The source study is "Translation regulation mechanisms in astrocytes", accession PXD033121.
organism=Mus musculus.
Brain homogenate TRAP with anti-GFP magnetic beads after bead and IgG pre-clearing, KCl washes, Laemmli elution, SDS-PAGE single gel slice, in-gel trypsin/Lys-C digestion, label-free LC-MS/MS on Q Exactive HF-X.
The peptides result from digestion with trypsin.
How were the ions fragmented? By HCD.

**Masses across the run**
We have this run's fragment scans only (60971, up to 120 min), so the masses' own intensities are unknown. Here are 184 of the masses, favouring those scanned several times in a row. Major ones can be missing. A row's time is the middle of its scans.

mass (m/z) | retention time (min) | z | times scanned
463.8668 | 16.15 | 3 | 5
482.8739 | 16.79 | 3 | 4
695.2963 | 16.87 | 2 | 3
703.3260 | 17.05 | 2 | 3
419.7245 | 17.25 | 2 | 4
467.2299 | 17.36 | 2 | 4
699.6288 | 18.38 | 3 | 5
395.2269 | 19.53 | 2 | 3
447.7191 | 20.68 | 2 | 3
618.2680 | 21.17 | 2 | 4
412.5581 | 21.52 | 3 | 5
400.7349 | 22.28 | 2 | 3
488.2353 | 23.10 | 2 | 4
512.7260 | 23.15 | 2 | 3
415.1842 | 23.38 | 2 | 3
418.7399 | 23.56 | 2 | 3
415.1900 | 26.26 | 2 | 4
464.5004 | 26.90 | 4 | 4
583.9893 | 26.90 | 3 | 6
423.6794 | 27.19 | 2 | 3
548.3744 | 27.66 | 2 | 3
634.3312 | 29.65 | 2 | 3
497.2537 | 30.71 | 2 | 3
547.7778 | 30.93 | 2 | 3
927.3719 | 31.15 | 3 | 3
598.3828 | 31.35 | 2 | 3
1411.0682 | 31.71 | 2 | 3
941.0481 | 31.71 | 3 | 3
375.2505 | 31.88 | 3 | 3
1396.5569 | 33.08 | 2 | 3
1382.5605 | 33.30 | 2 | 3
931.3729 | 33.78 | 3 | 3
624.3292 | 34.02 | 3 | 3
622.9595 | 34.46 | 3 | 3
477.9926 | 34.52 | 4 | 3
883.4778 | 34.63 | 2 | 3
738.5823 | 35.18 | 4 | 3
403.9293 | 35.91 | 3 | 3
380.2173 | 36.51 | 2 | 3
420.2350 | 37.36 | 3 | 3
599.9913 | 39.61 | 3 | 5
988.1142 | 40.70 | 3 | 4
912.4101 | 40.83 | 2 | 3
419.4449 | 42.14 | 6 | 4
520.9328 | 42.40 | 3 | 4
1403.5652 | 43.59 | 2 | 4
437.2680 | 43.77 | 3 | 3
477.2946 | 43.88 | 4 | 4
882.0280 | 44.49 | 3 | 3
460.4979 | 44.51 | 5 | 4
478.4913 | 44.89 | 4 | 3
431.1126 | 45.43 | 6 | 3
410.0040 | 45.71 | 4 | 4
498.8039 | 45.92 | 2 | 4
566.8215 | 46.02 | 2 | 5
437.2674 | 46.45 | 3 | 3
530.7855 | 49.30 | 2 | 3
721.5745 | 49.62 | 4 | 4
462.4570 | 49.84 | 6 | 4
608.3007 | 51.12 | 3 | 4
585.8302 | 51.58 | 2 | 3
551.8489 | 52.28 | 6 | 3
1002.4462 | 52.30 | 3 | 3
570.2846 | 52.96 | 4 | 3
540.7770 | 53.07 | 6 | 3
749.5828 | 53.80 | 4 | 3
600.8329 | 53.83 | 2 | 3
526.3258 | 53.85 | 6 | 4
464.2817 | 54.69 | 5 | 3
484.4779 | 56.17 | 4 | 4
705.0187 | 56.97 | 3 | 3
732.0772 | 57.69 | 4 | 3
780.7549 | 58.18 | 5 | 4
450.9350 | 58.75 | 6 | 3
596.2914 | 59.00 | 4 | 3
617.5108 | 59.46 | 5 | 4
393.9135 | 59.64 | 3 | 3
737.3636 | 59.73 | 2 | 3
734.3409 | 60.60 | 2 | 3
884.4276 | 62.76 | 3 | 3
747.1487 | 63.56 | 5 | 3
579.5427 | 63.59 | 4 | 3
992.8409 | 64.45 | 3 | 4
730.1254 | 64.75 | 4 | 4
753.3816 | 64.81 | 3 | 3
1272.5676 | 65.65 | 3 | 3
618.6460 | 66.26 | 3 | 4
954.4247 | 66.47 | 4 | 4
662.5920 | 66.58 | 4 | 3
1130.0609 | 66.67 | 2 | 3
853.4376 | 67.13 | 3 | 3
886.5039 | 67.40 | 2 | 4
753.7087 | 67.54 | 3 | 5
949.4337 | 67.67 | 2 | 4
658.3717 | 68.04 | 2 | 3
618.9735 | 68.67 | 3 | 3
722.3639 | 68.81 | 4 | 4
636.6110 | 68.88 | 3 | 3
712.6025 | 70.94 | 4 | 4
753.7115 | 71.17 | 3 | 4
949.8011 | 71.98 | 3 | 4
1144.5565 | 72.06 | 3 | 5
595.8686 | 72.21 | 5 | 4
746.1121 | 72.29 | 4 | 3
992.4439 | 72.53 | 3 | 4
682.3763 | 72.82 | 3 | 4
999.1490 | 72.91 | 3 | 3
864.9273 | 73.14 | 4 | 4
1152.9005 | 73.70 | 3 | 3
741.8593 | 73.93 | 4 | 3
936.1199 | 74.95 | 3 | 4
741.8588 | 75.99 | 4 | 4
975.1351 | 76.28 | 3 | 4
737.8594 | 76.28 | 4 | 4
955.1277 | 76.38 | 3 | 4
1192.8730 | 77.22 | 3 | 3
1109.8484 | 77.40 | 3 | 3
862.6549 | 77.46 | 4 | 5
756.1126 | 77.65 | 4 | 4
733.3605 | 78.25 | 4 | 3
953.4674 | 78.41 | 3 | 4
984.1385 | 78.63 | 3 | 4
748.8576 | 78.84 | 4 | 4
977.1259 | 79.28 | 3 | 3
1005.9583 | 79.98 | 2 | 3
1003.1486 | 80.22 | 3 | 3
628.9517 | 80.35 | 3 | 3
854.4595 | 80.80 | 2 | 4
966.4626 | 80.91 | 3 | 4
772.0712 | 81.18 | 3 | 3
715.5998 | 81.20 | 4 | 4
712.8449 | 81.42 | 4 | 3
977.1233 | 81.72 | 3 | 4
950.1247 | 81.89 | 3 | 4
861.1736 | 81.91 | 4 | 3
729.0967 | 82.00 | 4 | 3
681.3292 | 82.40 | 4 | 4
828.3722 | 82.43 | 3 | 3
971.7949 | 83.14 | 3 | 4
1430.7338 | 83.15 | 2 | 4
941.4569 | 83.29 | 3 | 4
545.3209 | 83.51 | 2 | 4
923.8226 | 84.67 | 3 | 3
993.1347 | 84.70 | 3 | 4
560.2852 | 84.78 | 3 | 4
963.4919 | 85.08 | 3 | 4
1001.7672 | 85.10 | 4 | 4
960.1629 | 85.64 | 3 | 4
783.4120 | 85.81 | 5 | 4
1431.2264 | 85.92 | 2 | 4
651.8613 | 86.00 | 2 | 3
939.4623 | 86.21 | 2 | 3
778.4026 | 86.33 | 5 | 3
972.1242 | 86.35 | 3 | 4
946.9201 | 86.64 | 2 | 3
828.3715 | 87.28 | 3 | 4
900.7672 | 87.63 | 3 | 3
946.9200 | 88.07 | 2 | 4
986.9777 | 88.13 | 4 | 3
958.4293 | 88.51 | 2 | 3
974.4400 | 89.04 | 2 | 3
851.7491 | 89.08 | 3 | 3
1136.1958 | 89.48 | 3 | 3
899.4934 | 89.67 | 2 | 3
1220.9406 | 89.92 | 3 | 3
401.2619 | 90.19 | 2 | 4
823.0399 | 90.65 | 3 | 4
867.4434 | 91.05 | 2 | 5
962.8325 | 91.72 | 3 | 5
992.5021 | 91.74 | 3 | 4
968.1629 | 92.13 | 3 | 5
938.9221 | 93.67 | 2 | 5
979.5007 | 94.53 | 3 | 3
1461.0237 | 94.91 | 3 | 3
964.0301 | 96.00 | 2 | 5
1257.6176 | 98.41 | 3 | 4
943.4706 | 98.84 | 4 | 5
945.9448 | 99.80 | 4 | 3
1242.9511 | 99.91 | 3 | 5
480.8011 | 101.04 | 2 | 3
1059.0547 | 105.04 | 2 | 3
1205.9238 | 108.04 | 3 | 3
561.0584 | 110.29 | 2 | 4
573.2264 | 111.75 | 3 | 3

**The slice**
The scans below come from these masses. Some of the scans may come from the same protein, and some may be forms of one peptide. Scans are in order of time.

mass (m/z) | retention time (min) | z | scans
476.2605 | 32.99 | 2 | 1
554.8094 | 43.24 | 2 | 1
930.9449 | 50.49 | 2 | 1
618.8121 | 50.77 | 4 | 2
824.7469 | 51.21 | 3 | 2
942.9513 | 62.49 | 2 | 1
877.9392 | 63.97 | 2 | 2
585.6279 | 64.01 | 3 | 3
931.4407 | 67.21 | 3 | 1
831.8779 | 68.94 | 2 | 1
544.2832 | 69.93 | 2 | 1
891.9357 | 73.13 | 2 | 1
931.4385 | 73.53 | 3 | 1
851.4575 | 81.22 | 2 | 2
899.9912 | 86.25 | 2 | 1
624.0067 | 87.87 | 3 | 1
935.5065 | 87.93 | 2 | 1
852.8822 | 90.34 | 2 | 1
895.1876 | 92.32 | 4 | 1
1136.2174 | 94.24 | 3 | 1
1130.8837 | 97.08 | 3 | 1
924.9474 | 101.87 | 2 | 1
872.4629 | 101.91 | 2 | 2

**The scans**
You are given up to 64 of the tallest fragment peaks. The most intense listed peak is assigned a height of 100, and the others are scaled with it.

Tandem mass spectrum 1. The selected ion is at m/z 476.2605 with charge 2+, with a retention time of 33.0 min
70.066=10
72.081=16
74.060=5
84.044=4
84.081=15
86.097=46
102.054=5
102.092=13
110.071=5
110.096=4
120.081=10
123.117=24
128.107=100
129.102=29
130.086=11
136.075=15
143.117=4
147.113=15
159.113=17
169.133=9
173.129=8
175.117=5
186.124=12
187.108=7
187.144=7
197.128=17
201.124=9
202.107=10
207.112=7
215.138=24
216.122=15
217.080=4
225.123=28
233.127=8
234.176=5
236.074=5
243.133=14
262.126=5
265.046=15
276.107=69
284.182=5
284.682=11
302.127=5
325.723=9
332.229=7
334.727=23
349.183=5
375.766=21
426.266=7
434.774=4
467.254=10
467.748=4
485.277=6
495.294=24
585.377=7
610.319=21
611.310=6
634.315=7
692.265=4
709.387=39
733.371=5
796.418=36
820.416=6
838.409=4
Rank 1: (+42.01)-LSVDYGKK (85%)
From: Tubulin alpha-1A chain (Tuba1a, P68369) (or a close relative)
Assigned peaks: [(147.113, "y1 +K"), (332.229, "y3 +GK"), (495.294, "y4 +Y"), (610.319, "y5 +D"), (709.387, "y6 +V"), (796.418, "y7 +S"), (243.133, "b2 +(+42.01)-LS"), (129.102, "y1-18"), (130.086, "y1-17"), (225.123, "b2-18"), (128.107, "a1"), (215.138, "a2"), (467.254, "p-18^2"), (467.748, "p-17^2"), (159.113, "internal-SV-28"), (186.124, "internal-GK"), (187.108, "internal-SV"), (72.081, "imm V"), (84.081, "imm K-17"), (86.097, "imm L/I"), (136.075, "imm Y")]

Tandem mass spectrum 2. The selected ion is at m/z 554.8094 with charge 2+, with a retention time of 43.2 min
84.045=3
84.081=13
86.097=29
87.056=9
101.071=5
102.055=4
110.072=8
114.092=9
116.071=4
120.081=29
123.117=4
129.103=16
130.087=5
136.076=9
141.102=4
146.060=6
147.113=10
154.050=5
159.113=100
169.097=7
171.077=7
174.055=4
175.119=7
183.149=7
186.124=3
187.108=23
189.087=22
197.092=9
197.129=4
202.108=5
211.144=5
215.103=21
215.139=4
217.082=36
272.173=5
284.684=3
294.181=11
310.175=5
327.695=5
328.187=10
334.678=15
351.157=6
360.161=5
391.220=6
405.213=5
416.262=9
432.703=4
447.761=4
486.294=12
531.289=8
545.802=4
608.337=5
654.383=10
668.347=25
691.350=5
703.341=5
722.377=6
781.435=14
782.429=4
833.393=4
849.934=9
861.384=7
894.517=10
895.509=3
Rank 1: (+42.01)-TALIHDGLAR (60%)
From: Small ribosomal subunit protein eS12 (Rps12, P63323), if the peptide is right
Assigned peaks: [(175.119, "y1 +R"), (416.262, "y4 +GLA"), (531.289, "y5 +D"), (668.347, "y6 +H"), (334.678, "y6^2"), (781.435, "y7 +I"), (391.220, "y7^2"), (894.517, "y8 +L"), (447.761, "y8^2"), (215.103, "b2 +(+42.01)-TA"), (328.187, "b3 +L"), (197.092, "b2-18"), (310.175, "b3-18"), (116.071, "a1"), (187.108, "a2"), (545.802, "p-18^2"), (86.097, "imm L/I"), (110.072, "imm H")]

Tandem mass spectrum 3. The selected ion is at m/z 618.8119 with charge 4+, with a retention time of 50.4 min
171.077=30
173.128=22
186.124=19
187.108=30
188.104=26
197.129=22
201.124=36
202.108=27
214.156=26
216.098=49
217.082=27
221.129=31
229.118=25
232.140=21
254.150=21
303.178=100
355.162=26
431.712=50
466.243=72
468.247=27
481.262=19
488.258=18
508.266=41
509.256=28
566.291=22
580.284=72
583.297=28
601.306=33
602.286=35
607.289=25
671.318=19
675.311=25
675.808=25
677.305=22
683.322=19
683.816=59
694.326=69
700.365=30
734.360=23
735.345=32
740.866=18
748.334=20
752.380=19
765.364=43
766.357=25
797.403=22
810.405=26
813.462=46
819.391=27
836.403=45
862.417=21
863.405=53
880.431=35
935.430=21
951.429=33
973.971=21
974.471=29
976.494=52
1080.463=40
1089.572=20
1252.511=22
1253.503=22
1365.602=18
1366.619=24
Rank 1: no reliable match

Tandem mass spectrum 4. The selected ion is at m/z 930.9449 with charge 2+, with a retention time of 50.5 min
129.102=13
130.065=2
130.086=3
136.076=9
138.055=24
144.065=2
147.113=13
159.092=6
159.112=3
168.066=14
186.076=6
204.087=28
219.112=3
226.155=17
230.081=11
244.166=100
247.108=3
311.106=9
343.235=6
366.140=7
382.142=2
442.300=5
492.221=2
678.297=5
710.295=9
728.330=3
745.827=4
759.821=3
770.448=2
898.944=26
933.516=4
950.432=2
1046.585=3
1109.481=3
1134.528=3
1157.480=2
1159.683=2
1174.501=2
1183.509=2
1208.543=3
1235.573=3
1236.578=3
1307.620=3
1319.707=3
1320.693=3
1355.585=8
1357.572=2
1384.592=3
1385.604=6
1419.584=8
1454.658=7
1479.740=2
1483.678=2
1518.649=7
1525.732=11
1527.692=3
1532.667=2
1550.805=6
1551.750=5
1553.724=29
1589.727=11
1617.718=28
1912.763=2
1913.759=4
Rank 1: YM(+15.99)AC(+57.02)C(+57.02)LLYRGDVVPK (99%)
From: Tubulin alpha-1A chain (Tuba1a, P68369) (or a close relative)
Assigned peaks: [(147.113, "y1 +K"), (244.166, "y2 +P"), (343.235, "y3 +V"), (442.300, "y4 +V"), (770.448, "y7 +RGD"), (933.516, "y8 +Y"), (1046.585, "y9 +L"), (1159.683, "y10 +L"), (1319.707, "y11 +C(+57.02)"), (1479.740, "y12 +C(+57.02)"), (311.106, "b2 +YM(+15.99)"), (382.142, "b3 +A"), (1419.584, "b11"), (710.295, "b11^2"), (1518.649, "b12 +V"), (759.821, "b12^2"), (1617.718, "b13 +V"), (129.102, "y1-18"), (130.086, "y1-17"), (226.155, "y2-18"), (247.108, "b2-64"), (1355.585, "b11-64"), (1454.658, "b12-64"), (1553.724, "b13-64"), (1589.727, "a13"), (898.944, "p-64^2"), (492.221, "internal-YRGD"), (136.076, "imm Y")]

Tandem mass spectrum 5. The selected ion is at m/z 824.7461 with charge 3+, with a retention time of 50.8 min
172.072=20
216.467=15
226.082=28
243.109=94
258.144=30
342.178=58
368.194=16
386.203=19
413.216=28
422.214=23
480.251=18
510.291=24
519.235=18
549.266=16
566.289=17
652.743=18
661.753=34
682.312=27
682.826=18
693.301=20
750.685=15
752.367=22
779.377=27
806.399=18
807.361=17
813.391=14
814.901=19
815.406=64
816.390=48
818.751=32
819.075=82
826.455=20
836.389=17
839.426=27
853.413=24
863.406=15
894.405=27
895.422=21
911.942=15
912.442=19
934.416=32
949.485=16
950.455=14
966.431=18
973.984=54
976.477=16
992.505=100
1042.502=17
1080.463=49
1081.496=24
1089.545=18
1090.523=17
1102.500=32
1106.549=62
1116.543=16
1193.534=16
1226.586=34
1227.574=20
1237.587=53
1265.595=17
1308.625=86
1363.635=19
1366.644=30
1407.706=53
Rank 1: QLFHPEQLITGKE(+57.02)DAANNYAR (40%)
From: Tubulin alpha-1A chain (Tuba1a, P68369) (or a close relative), if the peptide is right
Assigned peaks: [(779.377, "y7"), (894.405, "y8 +D"), (1080.463, "y9 +E(+57.02)"), (1265.595, "y11 +GK"), (1366.644, "y12 +T"), (973.984, "y17^2"), (1042.502, "y18^2 +H"), (752.367, "b6"), (863.406, "b7-17"), (976.477, "b8-17"), (818.751, "p-18^3"), (819.075, "p-17^3")]

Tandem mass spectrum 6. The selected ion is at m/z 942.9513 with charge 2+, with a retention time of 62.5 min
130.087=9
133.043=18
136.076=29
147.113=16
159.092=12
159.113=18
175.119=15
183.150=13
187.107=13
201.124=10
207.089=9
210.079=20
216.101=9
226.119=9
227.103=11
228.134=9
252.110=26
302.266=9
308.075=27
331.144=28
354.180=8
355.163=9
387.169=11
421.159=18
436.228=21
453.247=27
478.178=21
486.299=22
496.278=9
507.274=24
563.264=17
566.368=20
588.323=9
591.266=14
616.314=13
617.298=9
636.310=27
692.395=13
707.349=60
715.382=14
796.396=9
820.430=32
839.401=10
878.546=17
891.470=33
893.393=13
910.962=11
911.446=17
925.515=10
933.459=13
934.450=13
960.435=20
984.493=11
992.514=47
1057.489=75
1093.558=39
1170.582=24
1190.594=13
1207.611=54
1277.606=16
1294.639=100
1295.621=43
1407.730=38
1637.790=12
Rank 1: AVC(+57.02)M(+15.99)LSNTTAIAEAW(+3.99)AR (90%)
From: Tubulin alpha-1A chain (Tuba1a, P68369) (or a close relative)
Assigned peaks: [(175.119, "y1 +R"), (436.228, "y3 +W(+3.99)A"), (507.274, "y4 +A"), (636.310, "y5 +E"), (707.349, "y6 +A"), (820.430, "y7 +I"), (891.470, "y8 +A"), (992.514, "y9 +T"), (1093.558, "y10 +T"), (1207.611, "y11 +N"), (1294.639, "y12 +S"), (1407.730, "y13 +L"), (331.144, "b3 +AVC(+57.02)"), (478.178, "b4 +M(+15.99)"), (591.266, "b5 +L"), (893.393, "b8 +SNT"), (1190.594, "y11-17"), (1277.606, "y12-17"), (934.450, "p-17^2"), (201.124, "internal-LS"), (308.075, "internal-C(+57.02)M(+15.99)"), (421.159, "internal-C(+57.02)M(+15.99)L"), (133.043, "imm C(cam)"), (159.092, "imm W")]

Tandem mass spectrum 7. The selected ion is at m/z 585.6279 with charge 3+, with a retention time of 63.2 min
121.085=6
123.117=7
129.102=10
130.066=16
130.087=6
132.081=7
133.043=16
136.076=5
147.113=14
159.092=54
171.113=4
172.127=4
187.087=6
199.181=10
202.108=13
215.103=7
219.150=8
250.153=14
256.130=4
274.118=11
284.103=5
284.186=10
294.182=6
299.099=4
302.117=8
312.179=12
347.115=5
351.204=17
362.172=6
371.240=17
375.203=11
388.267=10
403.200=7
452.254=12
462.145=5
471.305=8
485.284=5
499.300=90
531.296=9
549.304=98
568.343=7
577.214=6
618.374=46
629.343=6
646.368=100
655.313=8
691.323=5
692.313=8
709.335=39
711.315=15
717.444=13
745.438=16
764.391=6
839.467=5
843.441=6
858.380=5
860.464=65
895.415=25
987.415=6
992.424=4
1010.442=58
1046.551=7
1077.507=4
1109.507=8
Rank 1: RTIQFVDWC(+57.02)PTGFK (99%)
From: Tubulin alpha-1A chain (Tuba1a, P68369) (or a close relative)
Assigned peaks: [(147.113, "y1 +K"), (294.182, "y2 +F"), (351.204, "y3 +G"), (452.254, "y4 +T"), (549.304, "y5 +P"), (709.335, "y6 +C(+57.02)"), (895.415, "y7 +W"), (1010.442, "y8 +D"), (1109.507, "y9 +V"), (371.240, "b3 +RTI"), (499.300, "b4 +Q"), (250.153, "b4^2"), (646.368, "b5 +F"), (745.438, "b6 +V"), (860.464, "b7 +D"), (1046.551, "b8 +W"), (129.102, "y1-18"), (130.087, "y1-17"), (531.296, "y5-18"), (691.323, "y6-18"), (692.313, "y6-17"), (992.424, "y8-18"), (629.343, "b5-17"), (843.441, "b7-17"), (471.305, "a4"), (618.374, "a5"), (717.444, "a6"), (215.103, "internal-VD"), (256.130, "internal-PTG"), (274.118, "internal-DW-28"), (302.117, "internal-DW"), (362.172, "internal-FVD"), (375.203, "internal-QFV"), (403.200, "internal-PTGF"), (462.145, "internal-DWC(+57.02)"), (133.043, "imm C(cam)"), (159.092, "imm W")]

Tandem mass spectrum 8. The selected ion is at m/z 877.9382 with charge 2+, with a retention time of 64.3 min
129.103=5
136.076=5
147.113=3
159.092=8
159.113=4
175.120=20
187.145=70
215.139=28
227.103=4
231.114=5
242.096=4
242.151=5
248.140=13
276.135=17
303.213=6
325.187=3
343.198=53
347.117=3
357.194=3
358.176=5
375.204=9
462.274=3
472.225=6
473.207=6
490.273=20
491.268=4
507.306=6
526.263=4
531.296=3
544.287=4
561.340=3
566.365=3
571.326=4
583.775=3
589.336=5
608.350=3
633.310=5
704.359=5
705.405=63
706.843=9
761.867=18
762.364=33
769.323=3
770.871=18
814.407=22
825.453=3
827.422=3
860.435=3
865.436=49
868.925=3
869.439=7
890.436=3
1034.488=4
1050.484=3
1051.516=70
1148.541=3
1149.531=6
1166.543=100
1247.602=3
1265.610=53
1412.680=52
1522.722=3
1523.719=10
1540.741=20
Rank 1: TIQFVDWC(+57.02)PTGFKVG (90%)
From: Tubulin alpha-1A chain (Tuba1a, P68369) (or a close relative)
Assigned peaks: [(507.306, "y5"), (608.350, "y6 +T"), (705.405, "y7 +P"), (865.436, "y8 +C(+57.02)"), (1051.516, "y9 +W"), (526.263, "y9^2"), (1166.543, "y10 +D"), (583.775, "y10^2"), (1265.610, "y11 +V"), (633.310, "y11^2"), (1412.680, "y12 +F"), (706.843, "y12^2"), (1540.741, "y13 +Q"), (770.871, "y13^2"), (827.422, "y14^2 +I"), (215.139, "b2 +TI"), (343.198, "b3 +Q"), (490.273, "b4 +F"), (589.336, "b5 +V"), (704.359, "b6 +D"), (890.436, "b7 +W"), (1050.484, "b8 +C(+57.02)"), (1034.488, "y9-17"), (1148.541, "y10-18"), (1149.531, "y10-17"), (1247.602, "y11-18"), (1522.722, "y13-18"), (1523.719, "y13-17"), (761.867, "y13-18^2"), (762.364, "y13-17^2"), (325.187, "b3-18"), (571.326, "b5-18"), (187.145, "a2"), (462.274, "a4"), (868.925, "p-18^2"), (869.439, "p-17^2"), (242.151, "internal-IQ"), (248.140, "internal-QF-28"), (276.135, "internal-QF"), (375.204, "internal-QFV"), (531.296, "internal-PTGFK"), (159.092, "imm W")]

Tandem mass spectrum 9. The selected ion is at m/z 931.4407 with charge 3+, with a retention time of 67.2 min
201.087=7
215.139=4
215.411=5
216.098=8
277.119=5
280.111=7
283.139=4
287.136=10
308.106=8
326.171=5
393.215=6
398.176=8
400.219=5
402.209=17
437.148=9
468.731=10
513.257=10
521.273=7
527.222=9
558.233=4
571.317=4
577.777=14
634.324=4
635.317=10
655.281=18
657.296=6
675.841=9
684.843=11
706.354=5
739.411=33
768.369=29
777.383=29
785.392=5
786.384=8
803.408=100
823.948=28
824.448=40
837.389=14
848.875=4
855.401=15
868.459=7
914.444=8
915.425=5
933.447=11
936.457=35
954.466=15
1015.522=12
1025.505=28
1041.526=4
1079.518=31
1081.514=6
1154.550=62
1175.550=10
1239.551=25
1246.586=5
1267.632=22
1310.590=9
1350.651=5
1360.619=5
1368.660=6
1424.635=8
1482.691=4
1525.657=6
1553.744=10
Rank 1: (+26.02)-AYHEQLSVAEITNAC(+57.02)FEPANQM(+15.99)VK (70%)
From: Tubulin alpha-1A chain (Tuba1a, P68369) (or a close relative), if the peptide is right
Assigned peaks: [(393.215, "y3 +M(+15.99)VK"), (521.273, "y4 +Q"), (635.317, "y5 +N"), (706.354, "y6 +A"), (803.408, "y7 +P"), (402.209, "y7^2"), (1079.518, "y9 +FE"), (1239.551, "y10 +C(+57.02)"), (1310.590, "y11 +A"), (1424.635, "y12 +N"), (527.222, "b4"), (655.281, "b5 +Q"), (768.369, "b6 +L"), (855.401, "b7 +S"), (954.466, "b8 +V"), (1025.505, "b9 +A"), (513.257, "b9^2"), (1154.550, "b10 +E"), (577.777, "b10^2"), (1267.632, "b11 +I"), (634.324, "b11^2"), (684.843, "b12^2 +T"), (1553.744, "b14 +NA"), (777.383, "b14^2"), (571.317, "y5-64"), (739.411, "y7-64"), (786.384, "y7-17"), (914.444, "y8-18"), (915.425, "y8-17"), (1015.522, "y9-64"), (1175.550, "y10-64"), (1246.586, "y11-64"), (837.389, "b7-18"), (936.457, "b8-18"), (468.731, "b8-18^2"), (1350.651, "b12-18"), (675.841, "b12-18^2"), (848.875, "b15-17^2"), (201.087, "internal-AE"), (215.139, "internal-IT"), (216.098, "internal-TN"), (277.119, "internal-FE"), (280.111, "internal-C(+57.02)F-28"), (283.139, "internal-PAN"), (287.136, "internal-TNA"), (308.106, "internal-C(+57.02)F"), (400.219, "internal-ITNA"), (437.148, "internal-C(+57.02)FE"), (558.233, "internal-YHEQ")]

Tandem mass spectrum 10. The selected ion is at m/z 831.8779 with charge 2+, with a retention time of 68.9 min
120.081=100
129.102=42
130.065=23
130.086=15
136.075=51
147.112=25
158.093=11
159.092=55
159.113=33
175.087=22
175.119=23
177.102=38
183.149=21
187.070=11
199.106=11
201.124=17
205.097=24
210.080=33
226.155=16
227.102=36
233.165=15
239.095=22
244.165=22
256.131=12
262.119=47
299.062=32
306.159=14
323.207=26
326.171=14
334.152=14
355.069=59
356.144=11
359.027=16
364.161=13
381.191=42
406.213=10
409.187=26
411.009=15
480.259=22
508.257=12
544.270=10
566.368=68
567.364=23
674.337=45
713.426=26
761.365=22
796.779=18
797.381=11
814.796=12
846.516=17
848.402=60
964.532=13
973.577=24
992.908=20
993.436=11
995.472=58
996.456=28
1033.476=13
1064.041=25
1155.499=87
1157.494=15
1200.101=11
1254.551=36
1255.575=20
Rank 1: GFGFVC(+57.02)FSSPEEATK (99%)
From: Polyadenylate-binding protein 1 (Pabpc1, P29341) (or a close relative)
Assigned peaks: [(147.112, "y1 +K"), (674.337, "y6"), (761.365, "y7 +S"), (381.191, "y7^2"), (848.402, "y8 +S"), (995.472, "y9 +F"), (1155.499, "y10 +C(+57.02)"), (1254.551, "y11 +V"), (205.097, "b2 +GF"), (262.119, "b3 +G"), (409.187, "b4 +F"), (508.257, "b5 +V"), (129.102, "y1-18"), (130.086, "y1-17"), (177.102, "a2"), (480.259, "a5"), (356.144, "internal-PEE"), (120.081, "imm F")]

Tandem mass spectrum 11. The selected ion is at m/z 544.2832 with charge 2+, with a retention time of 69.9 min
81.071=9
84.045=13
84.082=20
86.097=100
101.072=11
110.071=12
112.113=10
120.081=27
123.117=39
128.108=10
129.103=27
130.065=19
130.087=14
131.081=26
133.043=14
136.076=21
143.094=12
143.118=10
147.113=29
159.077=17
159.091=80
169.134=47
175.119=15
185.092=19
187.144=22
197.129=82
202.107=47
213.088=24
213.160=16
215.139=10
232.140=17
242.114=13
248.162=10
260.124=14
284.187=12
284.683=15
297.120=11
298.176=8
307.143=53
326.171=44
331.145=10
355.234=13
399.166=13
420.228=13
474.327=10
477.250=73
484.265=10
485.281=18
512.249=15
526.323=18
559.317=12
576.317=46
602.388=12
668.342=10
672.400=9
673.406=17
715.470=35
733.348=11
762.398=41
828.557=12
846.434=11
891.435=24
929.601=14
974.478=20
Rank 1: (+26.02)-LGEWVGLC(+57.02)K (75%)
From: Small ribosomal subunit protein eS12 (Rps12, P63323), if the peptide is right
Assigned peaks: [(147.113, "y1 +K"), (307.143, "y2 +C(+57.02)"), (420.228, "y3 +L"), (477.250, "y4 +G"), (576.317, "y5 +V"), (762.398, "y6 +W"), (891.435, "y7 +E"), (197.129, "b2 +(+26.02)-LG"), (326.171, "b3 +E"), (512.249, "b4 +W"), (668.342, "b6 +VG"), (129.103, "y1-18"), (130.087, "y1-17"), (112.113, "a1"), (169.134, "a2"), (298.176, "a3"), (331.145, "internal-GLC(+57.02)"), (84.045, "imm E-18"), (84.082, "imm K-17"), (86.097, "imm L/I"), (133.043, "imm C(cam)"), (159.091, "imm W")]

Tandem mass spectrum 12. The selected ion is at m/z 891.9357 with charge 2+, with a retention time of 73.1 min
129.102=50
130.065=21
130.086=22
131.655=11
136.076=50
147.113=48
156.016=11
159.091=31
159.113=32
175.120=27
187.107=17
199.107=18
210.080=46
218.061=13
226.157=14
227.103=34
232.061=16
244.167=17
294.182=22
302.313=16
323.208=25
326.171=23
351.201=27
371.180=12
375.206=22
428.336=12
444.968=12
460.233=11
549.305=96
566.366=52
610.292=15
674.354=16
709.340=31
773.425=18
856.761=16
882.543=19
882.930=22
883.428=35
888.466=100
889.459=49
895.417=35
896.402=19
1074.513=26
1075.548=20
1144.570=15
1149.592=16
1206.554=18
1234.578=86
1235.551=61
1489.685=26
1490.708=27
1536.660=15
Rank 1: RT(+27.99)IQFVDWC(+57.02)PTGFK (40%); or (+27.99)-RTIQFVDWC(+57.02)PTGFK (35%)
From: Tubulin alpha-1A chain (Tuba1a, P68369) (or a close relative), if the peptide is right
Assigned peaks (best match): [(147.113, "y1 +K"), (294.182, "y2 +F"), (351.201, "y3 +G"), (549.305, "y5 +PT"), (709.340, "y6 +C(+57.02)"), (895.417, "y7 +W"), (674.354, "b5"), (773.425, "b6 +V"), (888.466, "b7 +D"), (1234.578, "b9 +WC(+57.02)"), (1489.685, "b12 +PTG"), (129.102, "y1-18"), (130.086, "y1-17"), (882.930, "p-18^2"), (883.428, "p-17^2"), (199.107, "internal-PT"), (375.206, "internal-QFV"), (159.091, "imm W")]

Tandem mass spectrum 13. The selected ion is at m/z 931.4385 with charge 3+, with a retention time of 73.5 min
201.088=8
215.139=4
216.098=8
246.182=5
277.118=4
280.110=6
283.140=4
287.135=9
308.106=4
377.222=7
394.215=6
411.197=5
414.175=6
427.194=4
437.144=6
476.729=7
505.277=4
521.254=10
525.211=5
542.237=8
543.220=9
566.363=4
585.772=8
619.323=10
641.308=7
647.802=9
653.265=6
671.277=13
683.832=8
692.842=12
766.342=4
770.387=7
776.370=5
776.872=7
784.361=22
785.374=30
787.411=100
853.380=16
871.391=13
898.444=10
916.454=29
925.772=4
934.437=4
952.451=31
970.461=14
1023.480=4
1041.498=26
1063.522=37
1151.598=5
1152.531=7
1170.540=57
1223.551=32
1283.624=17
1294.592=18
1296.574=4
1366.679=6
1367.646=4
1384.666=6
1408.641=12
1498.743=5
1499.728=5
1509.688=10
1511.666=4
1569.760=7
Rank 1: (+42.01)-AYHEQLSVAEITNAC(+57.02)FEPANQMVK (85%)
From: Tubulin alpha-1A chain (Tuba1a, P68369) (or a close relative)
Assigned peaks: [(246.182, "y2 +VK"), (377.222, "y3 +M"), (505.277, "y4 +Q"), (619.323, "y5 +N"), (787.411, "y7 +PA"), (394.215, "y7^2"), (916.454, "y8 +E"), (1063.522, "y9 +F"), (1223.551, "y10 +C(+57.02)"), (1294.592, "y11 +A"), (647.802, "y11^2"), (1408.641, "y12 +N"), (1509.688, "y13 +T"), (277.118, "b2 +(+42.01)-AY"), (414.175, "b3 +H"), (543.220, "b4 +E"), (671.277, "b5 +Q"), (784.361, "b6 +L"), (871.391, "b7 +S"), (970.461, "b8 +V"), (1041.498, "b9 +A"), (521.254, "b9^2"), (1170.540, "b10 +E"), (585.772, "b10^2"), (1283.624, "b11 +I"), (1384.666, "b12 +T"), (692.842, "b12^2"), (1569.760, "b14 +NA"), (785.374, "b14^2"), (770.387, "y7-17"), (898.444, "y8-18"), (525.211, "b4-18"), (653.265, "b5-18"), (766.342, "b6-18"), (853.380, "b7-18"), (427.194, "b7-18^2"), (952.451, "b8-18"), (476.729, "b8-18^2"), (1023.480, "b9-18"), (1152.531, "b10-18"), (1366.679, "b12-18"), (1367.646, "b12-17"), (683.832, "b12-18^2"), (776.370, "b14-18^2"), (776.872, "b14-17^2"), (925.772, "p-17^3"), (201.088, "internal-AE"), (215.139, "internal-IT"), (216.098, "internal-TN"), (280.110, "internal-C(+57.02)F-28"), (283.140, "internal-PAN"), (287.135, "internal-TNA"), (308.106, "internal-C(+57.02)F"), (411.197, "internal-PANQ"), (542.237, "internal-PANQM"), (641.308, "internal-PANQMV")]

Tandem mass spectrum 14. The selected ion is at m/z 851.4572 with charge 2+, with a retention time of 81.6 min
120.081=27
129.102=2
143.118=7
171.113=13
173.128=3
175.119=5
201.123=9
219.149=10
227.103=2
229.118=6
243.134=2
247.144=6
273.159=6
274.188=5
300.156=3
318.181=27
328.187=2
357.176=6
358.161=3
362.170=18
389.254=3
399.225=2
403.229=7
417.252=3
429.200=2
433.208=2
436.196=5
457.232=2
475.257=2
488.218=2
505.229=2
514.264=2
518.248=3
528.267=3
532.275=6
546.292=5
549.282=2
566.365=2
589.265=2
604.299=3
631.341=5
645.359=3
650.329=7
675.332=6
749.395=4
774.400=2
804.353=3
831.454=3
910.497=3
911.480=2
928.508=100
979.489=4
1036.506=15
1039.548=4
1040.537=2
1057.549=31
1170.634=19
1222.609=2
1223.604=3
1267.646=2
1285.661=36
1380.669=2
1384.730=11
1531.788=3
Rank 1: AVFVDLEPTVIDEVR (99%)
From: Tubulin alpha-1A chain (Tuba1a, P68369) (or a close relative)
Assigned peaks: [(175.119, "y1 +R"), (274.188, "y2 +V"), (403.229, "y3 +E"), (631.341, "y5 +ID"), (831.454, "y7 +TV"), (928.508, "y8 +P"), (1057.549, "y9 +E"), (1170.634, "y10 +L"), (1285.661, "y11 +D"), (1384.730, "y12 +V"), (1531.788, "y13 +F"), (171.113, "b2 +AV"), (318.181, "b3 +F"), (417.252, "b4 +V"), (532.275, "b5 +D"), (645.359, "b6 +L"), (774.400, "b7 +E"), (910.497, "y8-18"), (911.480, "y8-17"), (1039.548, "y9-18"), (1267.646, "y11-18"), (514.264, "b5-18"), (143.118, "a2"), (389.254, "a4"), (173.128, "internal-TV-28"), (201.123, "internal-TV"), (219.149, "internal-VF-28"), (227.103, "internal-EP"), (229.118, "internal-DL"), (243.134, "internal-LE"), (247.144, "internal-VF"), (328.187, "internal-VDL"), (358.161, "internal-DLE"), (362.170, "internal-FVD"), (475.257, "internal-FVDL"), (120.081, "imm F")]

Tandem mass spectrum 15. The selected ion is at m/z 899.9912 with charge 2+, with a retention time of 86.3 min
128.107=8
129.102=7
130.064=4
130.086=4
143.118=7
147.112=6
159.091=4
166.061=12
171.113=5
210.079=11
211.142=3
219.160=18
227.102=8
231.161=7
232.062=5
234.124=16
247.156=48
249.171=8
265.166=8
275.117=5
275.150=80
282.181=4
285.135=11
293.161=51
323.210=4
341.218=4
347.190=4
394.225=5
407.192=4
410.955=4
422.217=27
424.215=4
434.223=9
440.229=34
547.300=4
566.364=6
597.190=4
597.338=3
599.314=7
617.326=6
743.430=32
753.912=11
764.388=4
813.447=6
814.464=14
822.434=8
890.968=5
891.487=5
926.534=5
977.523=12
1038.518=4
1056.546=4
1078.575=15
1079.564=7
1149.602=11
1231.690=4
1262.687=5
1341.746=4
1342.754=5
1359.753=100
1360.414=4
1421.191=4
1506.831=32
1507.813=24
Rank 1: (+42.01)-IHFPLATYAPVISAEK (70%)
From: Tubulin alpha-1A chain (Tuba1a, P68369) (or a close relative), if the peptide is right
Assigned peaks: [(147.112, "y1 +K"), (347.190, "y3 +AE"), (434.223, "y4 +S"), (547.300, "y5 +I"), (743.430, "y7 +PV"), (814.464, "y8 +A"), (977.523, "y9 +Y"), (1078.575, "y10 +T"), (1149.602, "y11 +A"), (1262.687, "y12 +L"), (1359.753, "y13 +P"), (1506.831, "y14 +F"), (753.912, "y14^2"), (822.434, "y15^2 +H"), (293.161, "b2 +(+42.01)-IH"), (440.229, "b3 +F"), (1056.546, "b9"), (129.102, "y1-18"), (130.086, "y1-17"), (1341.746, "y13-18"), (813.447, "y15-18^2"), (275.150, "b2-18"), (422.217, "b3-18"), (128.107, "a1"), (265.166, "a2"), (890.968, "p-18^2"), (891.487, "p-17^2"), (211.142, "internal-PL"), (282.181, "internal-PLA"), (285.135, "internal-HF"), (407.192, "internal-ATYA"), (617.326, "internal-PLATYA"), (1342.754, "y13-18 isotope")]

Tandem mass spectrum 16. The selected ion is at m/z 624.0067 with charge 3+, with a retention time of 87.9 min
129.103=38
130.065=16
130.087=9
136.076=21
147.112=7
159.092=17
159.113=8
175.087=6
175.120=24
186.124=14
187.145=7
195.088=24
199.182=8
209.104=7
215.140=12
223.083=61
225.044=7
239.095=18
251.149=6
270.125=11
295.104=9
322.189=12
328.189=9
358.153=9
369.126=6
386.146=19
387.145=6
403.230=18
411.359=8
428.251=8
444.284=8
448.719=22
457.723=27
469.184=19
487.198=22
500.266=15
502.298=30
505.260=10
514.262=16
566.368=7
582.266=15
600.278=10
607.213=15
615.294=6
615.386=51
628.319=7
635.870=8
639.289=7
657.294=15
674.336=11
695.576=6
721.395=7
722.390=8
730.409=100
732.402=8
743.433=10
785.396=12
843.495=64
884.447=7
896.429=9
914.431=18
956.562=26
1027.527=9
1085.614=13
Rank 1: (+27.99)-GHYTIGKEIIDLVLDR (90%)
From: Tubulin alpha-1A chain (Tuba1a, P68369) (or a close relative)
Assigned peaks: [(175.120, "y1 +R"), (403.230, "y3 +LD"), (502.298, "y4 +V"), (615.386, "y5 +L"), (730.409, "y6 +D"), (843.495, "y7 +I"), (956.562, "y8 +I"), (1085.614, "y9 +E"), (635.870, "y11^2 +GK"), (223.083, "b2 +(+27.99)-GH"), (386.146, "b3 +Y"), (487.198, "b4 +T"), (600.278, "b5 +I"), (657.294, "b6 +G"), (785.396, "b7 +K"), (914.431, "b8 +E"), (457.723, "b8^2"), (1027.527, "b9 +I"), (514.262, "b9^2"), (628.319, "b11^2 +ID"), (469.184, "b4-18"), (582.266, "b5-18"), (639.289, "b6-18"), (896.429, "b8-18"), (448.719, "b8-18^2"), (505.260, "b9-18^2"), (195.088, "a2"), (358.153, "a3"), (186.124, "internal-GK"), (187.145, "internal-TI-28"), (215.140, "internal-TI"), (328.189, "internal-DLV"), (428.251, "internal-IGKE"), (136.076, "imm Y")]

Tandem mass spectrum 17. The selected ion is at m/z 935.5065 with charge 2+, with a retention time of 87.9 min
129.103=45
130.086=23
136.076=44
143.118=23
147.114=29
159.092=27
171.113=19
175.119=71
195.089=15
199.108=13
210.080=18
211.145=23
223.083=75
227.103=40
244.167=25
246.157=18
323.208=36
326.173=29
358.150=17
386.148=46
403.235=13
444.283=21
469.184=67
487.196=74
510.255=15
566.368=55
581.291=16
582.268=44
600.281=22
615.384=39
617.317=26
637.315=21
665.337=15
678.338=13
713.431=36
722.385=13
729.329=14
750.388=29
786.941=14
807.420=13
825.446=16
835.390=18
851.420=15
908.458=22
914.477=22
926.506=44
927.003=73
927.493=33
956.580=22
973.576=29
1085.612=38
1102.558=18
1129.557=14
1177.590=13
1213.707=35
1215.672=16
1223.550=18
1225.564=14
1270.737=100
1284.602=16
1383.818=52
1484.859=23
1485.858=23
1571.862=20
The same neutral mass as scan 16, in a different charge state and at about the same time. The peaks in common include that scan's b3, b4, b5, y1, y3, y5, y8 and y9.
Rank 1: (+27.99)-GHYTIGKEIIDLVLDR (90%)
From: Tubulin alpha-1A chain (Tuba1a, P68369) (or a close relative)
Assigned peaks: [(175.119, "y1 +R"), (403.235, "y3 +LD"), (615.384, "y5 +LV"), (956.580, "y8 +IID"), (1085.612, "y9 +E"), (1213.707, "y10 +K"), (1270.737, "y11 +G"), (1383.818, "y12 +I"), (1484.859, "y13 +T"), (223.083, "b2 +(+27.99)-GH"), (386.148, "b3 +Y"), (487.196, "b4 +T"), (600.281, "b5 +I"), (469.184, "b4-18"), (582.268, "b5-18"), (195.089, "a2"), (358.150, "a3"), (926.506, "p-18^2"), (927.003, "p-17^2"), (143.118, "internal-IG-28"), (171.113, "internal-IG"), (136.076, "imm Y"), (1485.858, "y13 isotope")]

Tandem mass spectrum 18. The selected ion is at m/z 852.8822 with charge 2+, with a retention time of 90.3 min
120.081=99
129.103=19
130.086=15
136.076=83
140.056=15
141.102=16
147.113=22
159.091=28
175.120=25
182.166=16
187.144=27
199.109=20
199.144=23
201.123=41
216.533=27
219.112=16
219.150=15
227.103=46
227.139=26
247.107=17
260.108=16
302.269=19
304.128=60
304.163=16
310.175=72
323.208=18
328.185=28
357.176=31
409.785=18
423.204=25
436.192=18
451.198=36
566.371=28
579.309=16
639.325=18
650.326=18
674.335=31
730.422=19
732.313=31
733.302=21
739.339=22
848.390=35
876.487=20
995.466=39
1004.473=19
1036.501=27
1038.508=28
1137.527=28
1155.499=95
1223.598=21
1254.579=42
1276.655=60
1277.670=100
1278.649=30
Relative to scan 10, this peptide measures about 42.01 Da heavier. Recurring here: that scan's y1, y6, y8, y9, y10 and y11. Shifted by that mass: scan 10's b2 to 247.107, b3 to 304.128, b4 to 451.198.
Rank 1: (+42.01)-GFGFVC(+57.02)FSSPEEATK (80%)
From: Polyadenylate-binding protein 1 (Pabpc1, P29341) (or a close relative), if the peptide is right
Assigned peaks: [(147.113, "y1 +K"), (674.335, "y6"), (848.390, "y8 +SS"), (995.466, "y9 +F"), (1155.499, "y10 +C(+57.02)"), (1254.579, "y11 +V"), (247.107, "b2 +(+42.01)-GF"), (304.128, "b3 +G"), (451.198, "b4 +F"), (129.103, "y1-18"), (130.086, "y1-17"), (219.112, "a2"), (423.204, "a4"), (304.163, "internal-GFV"), (120.081, "imm F")]

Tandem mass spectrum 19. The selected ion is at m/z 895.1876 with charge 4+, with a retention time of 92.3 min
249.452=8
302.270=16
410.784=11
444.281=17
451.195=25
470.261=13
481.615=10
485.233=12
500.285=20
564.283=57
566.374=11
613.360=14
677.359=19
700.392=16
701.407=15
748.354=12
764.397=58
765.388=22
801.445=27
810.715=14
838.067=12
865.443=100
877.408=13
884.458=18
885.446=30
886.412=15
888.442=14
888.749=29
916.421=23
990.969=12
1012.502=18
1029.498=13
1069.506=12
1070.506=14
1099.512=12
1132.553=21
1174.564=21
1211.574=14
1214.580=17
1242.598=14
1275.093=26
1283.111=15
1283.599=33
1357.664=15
Rank 1: K(+43.01)LADQC(+57.02)TGLQGFLVFHSFGGGTGSGFTSLLM(+15.99)ER (20%); or (+43.01)-KLADQC(+57.02)TGLQGFLVFHSFGGGTGSGFTSLLM(+15.99)ER (15%)
From: Tubulin alpha-1A chain (Tuba1a, P68369) (or a close relative), if the peptide is right
Assigned peaks (best match): [(451.195, "y3 +M(+15.99)ER"), (564.283, "y4 +L"), (677.359, "y5 +L"), (764.397, "y6 +S"), (865.443, "y7 +T"), (1012.502, "y8 +F"), (1132.553, "b21^2"), (1211.574, "b23^2 +TG"), (1283.599, "b25^2 +SG"), (613.360, "y5-64"), (700.392, "y6-64"), (801.445, "y7-64"), (1174.564, "b22-17^2"), (1275.093, "b25-17^2")]

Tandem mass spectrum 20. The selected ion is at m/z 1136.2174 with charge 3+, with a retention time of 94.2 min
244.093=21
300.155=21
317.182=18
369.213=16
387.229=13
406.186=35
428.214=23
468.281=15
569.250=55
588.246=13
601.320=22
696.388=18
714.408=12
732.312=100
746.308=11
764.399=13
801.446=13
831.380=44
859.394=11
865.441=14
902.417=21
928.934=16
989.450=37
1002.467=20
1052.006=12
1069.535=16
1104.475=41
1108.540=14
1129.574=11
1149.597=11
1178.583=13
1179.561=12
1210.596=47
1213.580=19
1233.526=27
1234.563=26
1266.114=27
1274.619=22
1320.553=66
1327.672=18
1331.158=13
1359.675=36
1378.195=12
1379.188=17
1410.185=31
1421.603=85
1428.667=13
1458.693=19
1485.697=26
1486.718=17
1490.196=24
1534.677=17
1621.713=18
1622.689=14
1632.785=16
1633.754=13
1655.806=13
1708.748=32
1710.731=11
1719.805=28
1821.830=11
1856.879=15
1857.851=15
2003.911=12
Rank 1: LADQC(+57.02)TGLQGFLVFHSFGGGTGSGFTSLLM(+15.99)ER (90%)
From: Tubulin alpha-1A chain (Tuba1a, P68369) (or a close relative)
Assigned peaks: [(764.399, "y6"), (865.441, "y7 +T"), (1069.535, "y9 +GF"), (1213.580, "y11 +GS"), (1428.667, "y14 +GGT"), (1485.697, "y15 +G"), (1632.785, "y16 +F"), (1719.805, "y17 +S"), (1856.879, "y18 +H"), (928.934, "y18^2"), (2003.911, "y19 +F"), (1002.467, "y19^2"), (1052.006, "y20^2 +V"), (1108.540, "y21^2 +L"), (1210.596, "y23^2 +GF"), (1274.619, "y24^2 +Q"), (1331.158, "y25^2 +L"), (1359.675, "y26^2 +G"), (1410.185, "y27^2 +T"), (1490.196, "y28^2 +C(+57.02)"), (300.155, "b3 +LAD"), (428.214, "b4 +Q"), (588.246, "b5 +C(+57.02)"), (746.308, "b7 +TG"), (859.394, "b8 +L"), (801.446, "y7-64"), (1149.597, "y11-64"), (1655.806, "y17-64"), (1178.583, "y23-64^2"), (1266.114, "y24-17^2"), (1327.672, "y26-64^2"), (1378.195, "y27-64^2")]

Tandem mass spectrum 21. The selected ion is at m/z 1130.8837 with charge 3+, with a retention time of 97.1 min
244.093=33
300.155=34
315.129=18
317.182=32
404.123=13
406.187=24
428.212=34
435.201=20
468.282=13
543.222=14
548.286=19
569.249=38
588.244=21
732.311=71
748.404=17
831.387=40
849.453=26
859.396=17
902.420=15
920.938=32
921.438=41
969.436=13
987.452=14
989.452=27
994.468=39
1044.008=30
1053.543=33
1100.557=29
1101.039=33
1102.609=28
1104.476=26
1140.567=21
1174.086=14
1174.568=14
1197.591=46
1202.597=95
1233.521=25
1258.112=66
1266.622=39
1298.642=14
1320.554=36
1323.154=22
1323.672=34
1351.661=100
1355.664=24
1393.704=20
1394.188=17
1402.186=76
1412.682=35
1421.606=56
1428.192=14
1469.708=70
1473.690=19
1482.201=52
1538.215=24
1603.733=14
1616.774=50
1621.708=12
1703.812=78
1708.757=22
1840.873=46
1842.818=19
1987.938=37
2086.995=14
Relative to scan 20, the neutral mass is about 16.00 Da lighter. Recurring here: that scan's b3, b4, b5 and b8. Moved by the same mass: that scan's y6 to 748.404, y7 to 849.453, y9 to 1053.543, y11 to 1197.591, y14 to 1412.682.
Rank 1: LADQC(+57.02)TGLQGFLVFHSFGGGTGSGFTSLLMER (99%)
From: Tubulin alpha-1A chain (Tuba1a, P68369) (or a close relative)
Assigned peaks: [(435.201, "y3 +MER"), (548.286, "y4 +L"), (748.404, "y6 +SL"), (849.453, "y7 +T"), (1053.543, "y9 +GF"), (1140.567, "y10 +S"), (1197.591, "y11 +G"), (1298.642, "y12 +T"), (1355.664, "y13 +G"), (1412.682, "y14 +G"), (1469.708, "y15 +G"), (1616.774, "y16 +F"), (1703.812, "y17 +S"), (1840.873, "y18 +H"), (920.938, "y18^2"), (1987.938, "y19 +F"), (994.468, "y19^2"), (2086.995, "y20 +V"), (1044.008, "y20^2"), (1100.557, "y21^2 +L"), (1174.086, "y22^2 +F"), (1202.597, "y23^2 +G"), (1266.622, "y24^2 +Q"), (1323.154, "y25^2 +L"), (1351.661, "y26^2 +G"), (1402.186, "y27^2 +T"), (1482.201, "y28^2 +C(+57.02)"), (1603.733, "y30^2 +DQ"), (300.155, "b3 +LAD"), (428.212, "b4 +Q"), (588.244, "b5 +C(+57.02)"), (859.396, "b8 +TGL"), (987.452, "b9 +Q"), (1258.112, "y24-17^2"), (1393.704, "y27-17^2"), (1473.690, "y28-17^2"), (969.436, "b9-18"), (244.093, "internal-DQ"), (315.129, "internal-ADQ"), (404.123, "internal-DQC(+57.02)"), (921.438, "y18^2 isotope")]

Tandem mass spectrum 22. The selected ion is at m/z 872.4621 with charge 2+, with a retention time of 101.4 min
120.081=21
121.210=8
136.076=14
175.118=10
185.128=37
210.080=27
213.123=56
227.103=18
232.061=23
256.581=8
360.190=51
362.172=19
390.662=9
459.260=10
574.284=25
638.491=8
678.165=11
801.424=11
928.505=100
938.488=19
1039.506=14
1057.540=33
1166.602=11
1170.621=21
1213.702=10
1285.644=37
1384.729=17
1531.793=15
Relative to scan 14, the neutral mass is about 42.01 Da heavier. The peaks in common include that scan's y1, y8, y9, y10, y11, y12 and y13. Moved by the same mass: that scan's b2 to 213.123, b3 to 360.190, b4 to 459.260, b5 to 574.284.
Rank 1: (+42.01)-AVFVDLEPTVIDEVR (85%)
From: Tubulin alpha-1A chain (Tuba1a, P68369) (or a close relative)
Assigned peaks: [(175.118, "y1 +R"), (928.505, "y8"), (1057.540, "y9 +E"), (1170.621, "y10 +L"), (1285.644, "y11 +D"), (1384.729, "y12 +V"), (1531.793, "y13 +F"), (213.123, "b2 +(+42.01)-AV"), (360.190, "b3 +F"), (459.260, "b4 +V"), (574.284, "b5 +D"), (185.128, "a2"), (227.103, "internal-EP"), (362.172, "internal-FVD"), (120.081, "imm F")]

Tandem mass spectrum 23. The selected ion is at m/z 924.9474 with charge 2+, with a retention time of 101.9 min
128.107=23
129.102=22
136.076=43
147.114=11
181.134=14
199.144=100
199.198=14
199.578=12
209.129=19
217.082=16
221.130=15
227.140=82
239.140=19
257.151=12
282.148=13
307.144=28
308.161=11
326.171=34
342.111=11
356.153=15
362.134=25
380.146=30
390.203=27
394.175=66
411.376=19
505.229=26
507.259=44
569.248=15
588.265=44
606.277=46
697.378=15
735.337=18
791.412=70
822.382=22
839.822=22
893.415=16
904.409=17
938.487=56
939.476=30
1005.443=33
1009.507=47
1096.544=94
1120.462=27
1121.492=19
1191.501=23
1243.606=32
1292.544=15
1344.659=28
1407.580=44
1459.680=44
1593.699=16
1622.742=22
Rank 1: (+42.01)-ALYDTFSAFGNILSC(+57.02)K (85%)
From: Polyadenylate-binding protein 1 (Pabpc1, P29341)
Assigned peaks: [(147.114, "y1 +K"), (307.144, "y2 +C(+57.02)"), (394.175, "y3 +S"), (507.259, "y4 +L"), (791.412, "y7 +GNI"), (938.487, "y8 +F"), (1009.507, "y9 +A"), (1096.544, "y10 +S"), (1243.606, "y11 +F"), (1344.659, "y12 +T"), (1459.680, "y13 +D"), (1622.742, "y14 +Y"), (227.140, "b2 +(+42.01)-AL"), (390.203, "b3 +Y"), (505.229, "b4 +D"), (606.277, "b5 +T"), (129.102, "y1-18"), (209.129, "b2-18"), (588.265, "b5-18"), (735.337, "b6-18"), (822.382, "b7-18"), (893.415, "b8-18"), (199.144, "a2"), (217.082, "internal-DT"), (362.134, "internal-YDT-18"), (380.146, "internal-YDT"), (136.076, "imm Y")]

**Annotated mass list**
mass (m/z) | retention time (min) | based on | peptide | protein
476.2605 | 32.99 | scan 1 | (+42.01)-LSVDYGKK | Tuba1a (or a close relative)
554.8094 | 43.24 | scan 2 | (+42.01)-TALIHDGLAR (uncertain) | Rps12, if the peptide is right
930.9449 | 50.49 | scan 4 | YM(+15.99)AC(+57.02)C(+57.02)LLYRGDVVPK | Tuba1a (or a close relative)
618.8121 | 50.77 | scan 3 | unknown | -
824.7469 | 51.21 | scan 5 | QLFHPEQLITGKE(+57.02)DAANNYAR (only a guess) | Tuba1a (or a close relative), if the peptide is right
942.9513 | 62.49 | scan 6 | AVC(+57.02)M(+15.99)LSNTTAIAEAW(+3.99)AR | Tuba1a (or a close relative)
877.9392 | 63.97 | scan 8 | TIQFVDWC(+57.02)PTGFKVG | Tuba1a (or a close relative)
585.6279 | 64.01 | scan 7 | RTIQFVDWC(+57.02)PTGFK | Tuba1a (or a close relative)
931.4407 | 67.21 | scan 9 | (+26.02)-AYHEQLSVAEITNAC(+57.02)FEPANQM(+15.99)VK (uncertain) | Tuba1a (or a close relative), if the peptide is right
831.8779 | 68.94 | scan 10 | GFGFVC(+57.02)FSSPEEATK | Pabpc1 (or a close relative)
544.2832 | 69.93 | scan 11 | (+26.02)-LGEWVGLC(+57.02)K (uncertain) | Rps12, if the peptide is right
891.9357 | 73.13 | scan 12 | RT(+27.99)IQFVDWC(+57.02)PTGFK (only a guess) | Tuba1a (or a close relative), if the peptide is right
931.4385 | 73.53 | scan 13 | (+42.01)-AYHEQLSVAEITNAC(+57.02)FEPANQMVK | Tuba1a (or a close relative)
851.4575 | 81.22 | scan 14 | AVFVDLEPTVIDEVR | Tuba1a (or a close relative)
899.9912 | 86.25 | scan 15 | (+42.01)-IHFPLATYAPVISAEK (uncertain) | Tuba1a (or a close relative), if the peptide is right
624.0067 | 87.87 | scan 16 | (+27.99)-GHYTIGKEIIDLVLDR | Tuba1a (or a close relative)
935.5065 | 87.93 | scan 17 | (+27.99)-GHYTIGKEIIDLVLDR | Tuba1a (or a close relative)
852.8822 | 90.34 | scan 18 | (+42.01)-GFGFVC(+57.02)FSSPEEATK (uncertain) | Pabpc1 (or a close relative), if the peptide is right
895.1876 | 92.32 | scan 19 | K(+43.01)LADQC(+57.02)TGLQGFLVFHSFGGGTGSGFTSLLM(+15.99)ER (only a guess) | Tuba1a (or a close relative), if the peptide is right
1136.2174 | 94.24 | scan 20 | LADQC(+57.02)TGLQGFLVFHSFGGGTGSGFTSLLM(+15.99)ER | Tuba1a (or a close relative)
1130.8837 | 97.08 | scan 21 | LADQC(+57.02)TGLQGFLVFHSFGGGTGSGFTSLLMER | Tuba1a (or a close relative)
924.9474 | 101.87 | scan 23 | (+42.01)-ALYDTFSAFGNILSC(+57.02)K | Pabpc1
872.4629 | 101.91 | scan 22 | (+42.01)-AVFVDLEPTVIDEVR | Tuba1a (or a close relative)

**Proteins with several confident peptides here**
- Scans 1, 4, 6, 7, 8, 13, 14, 16, 17, 20, 21 and 22: 9 peptides of Tubulin alpha-1A chain (Tuba1a, P68369). These scans cover residues 65-79, 106-121, 125-164, 281-304, 312-326, 339-354 and 374-390 of its 451 residues. Each could also come from a close relative. Scans 5, 9, 12, 15 and 19 may belong here too.
- Scans 10 and 23: 2 peptides of Polyadenylate-binding protein 1 (Pabpc1, P29341). These scans cover residues 114-129 and 334-348 of its 636 residues. 1 of the peptides could also come from a close relative. Scan 18 may belong here too.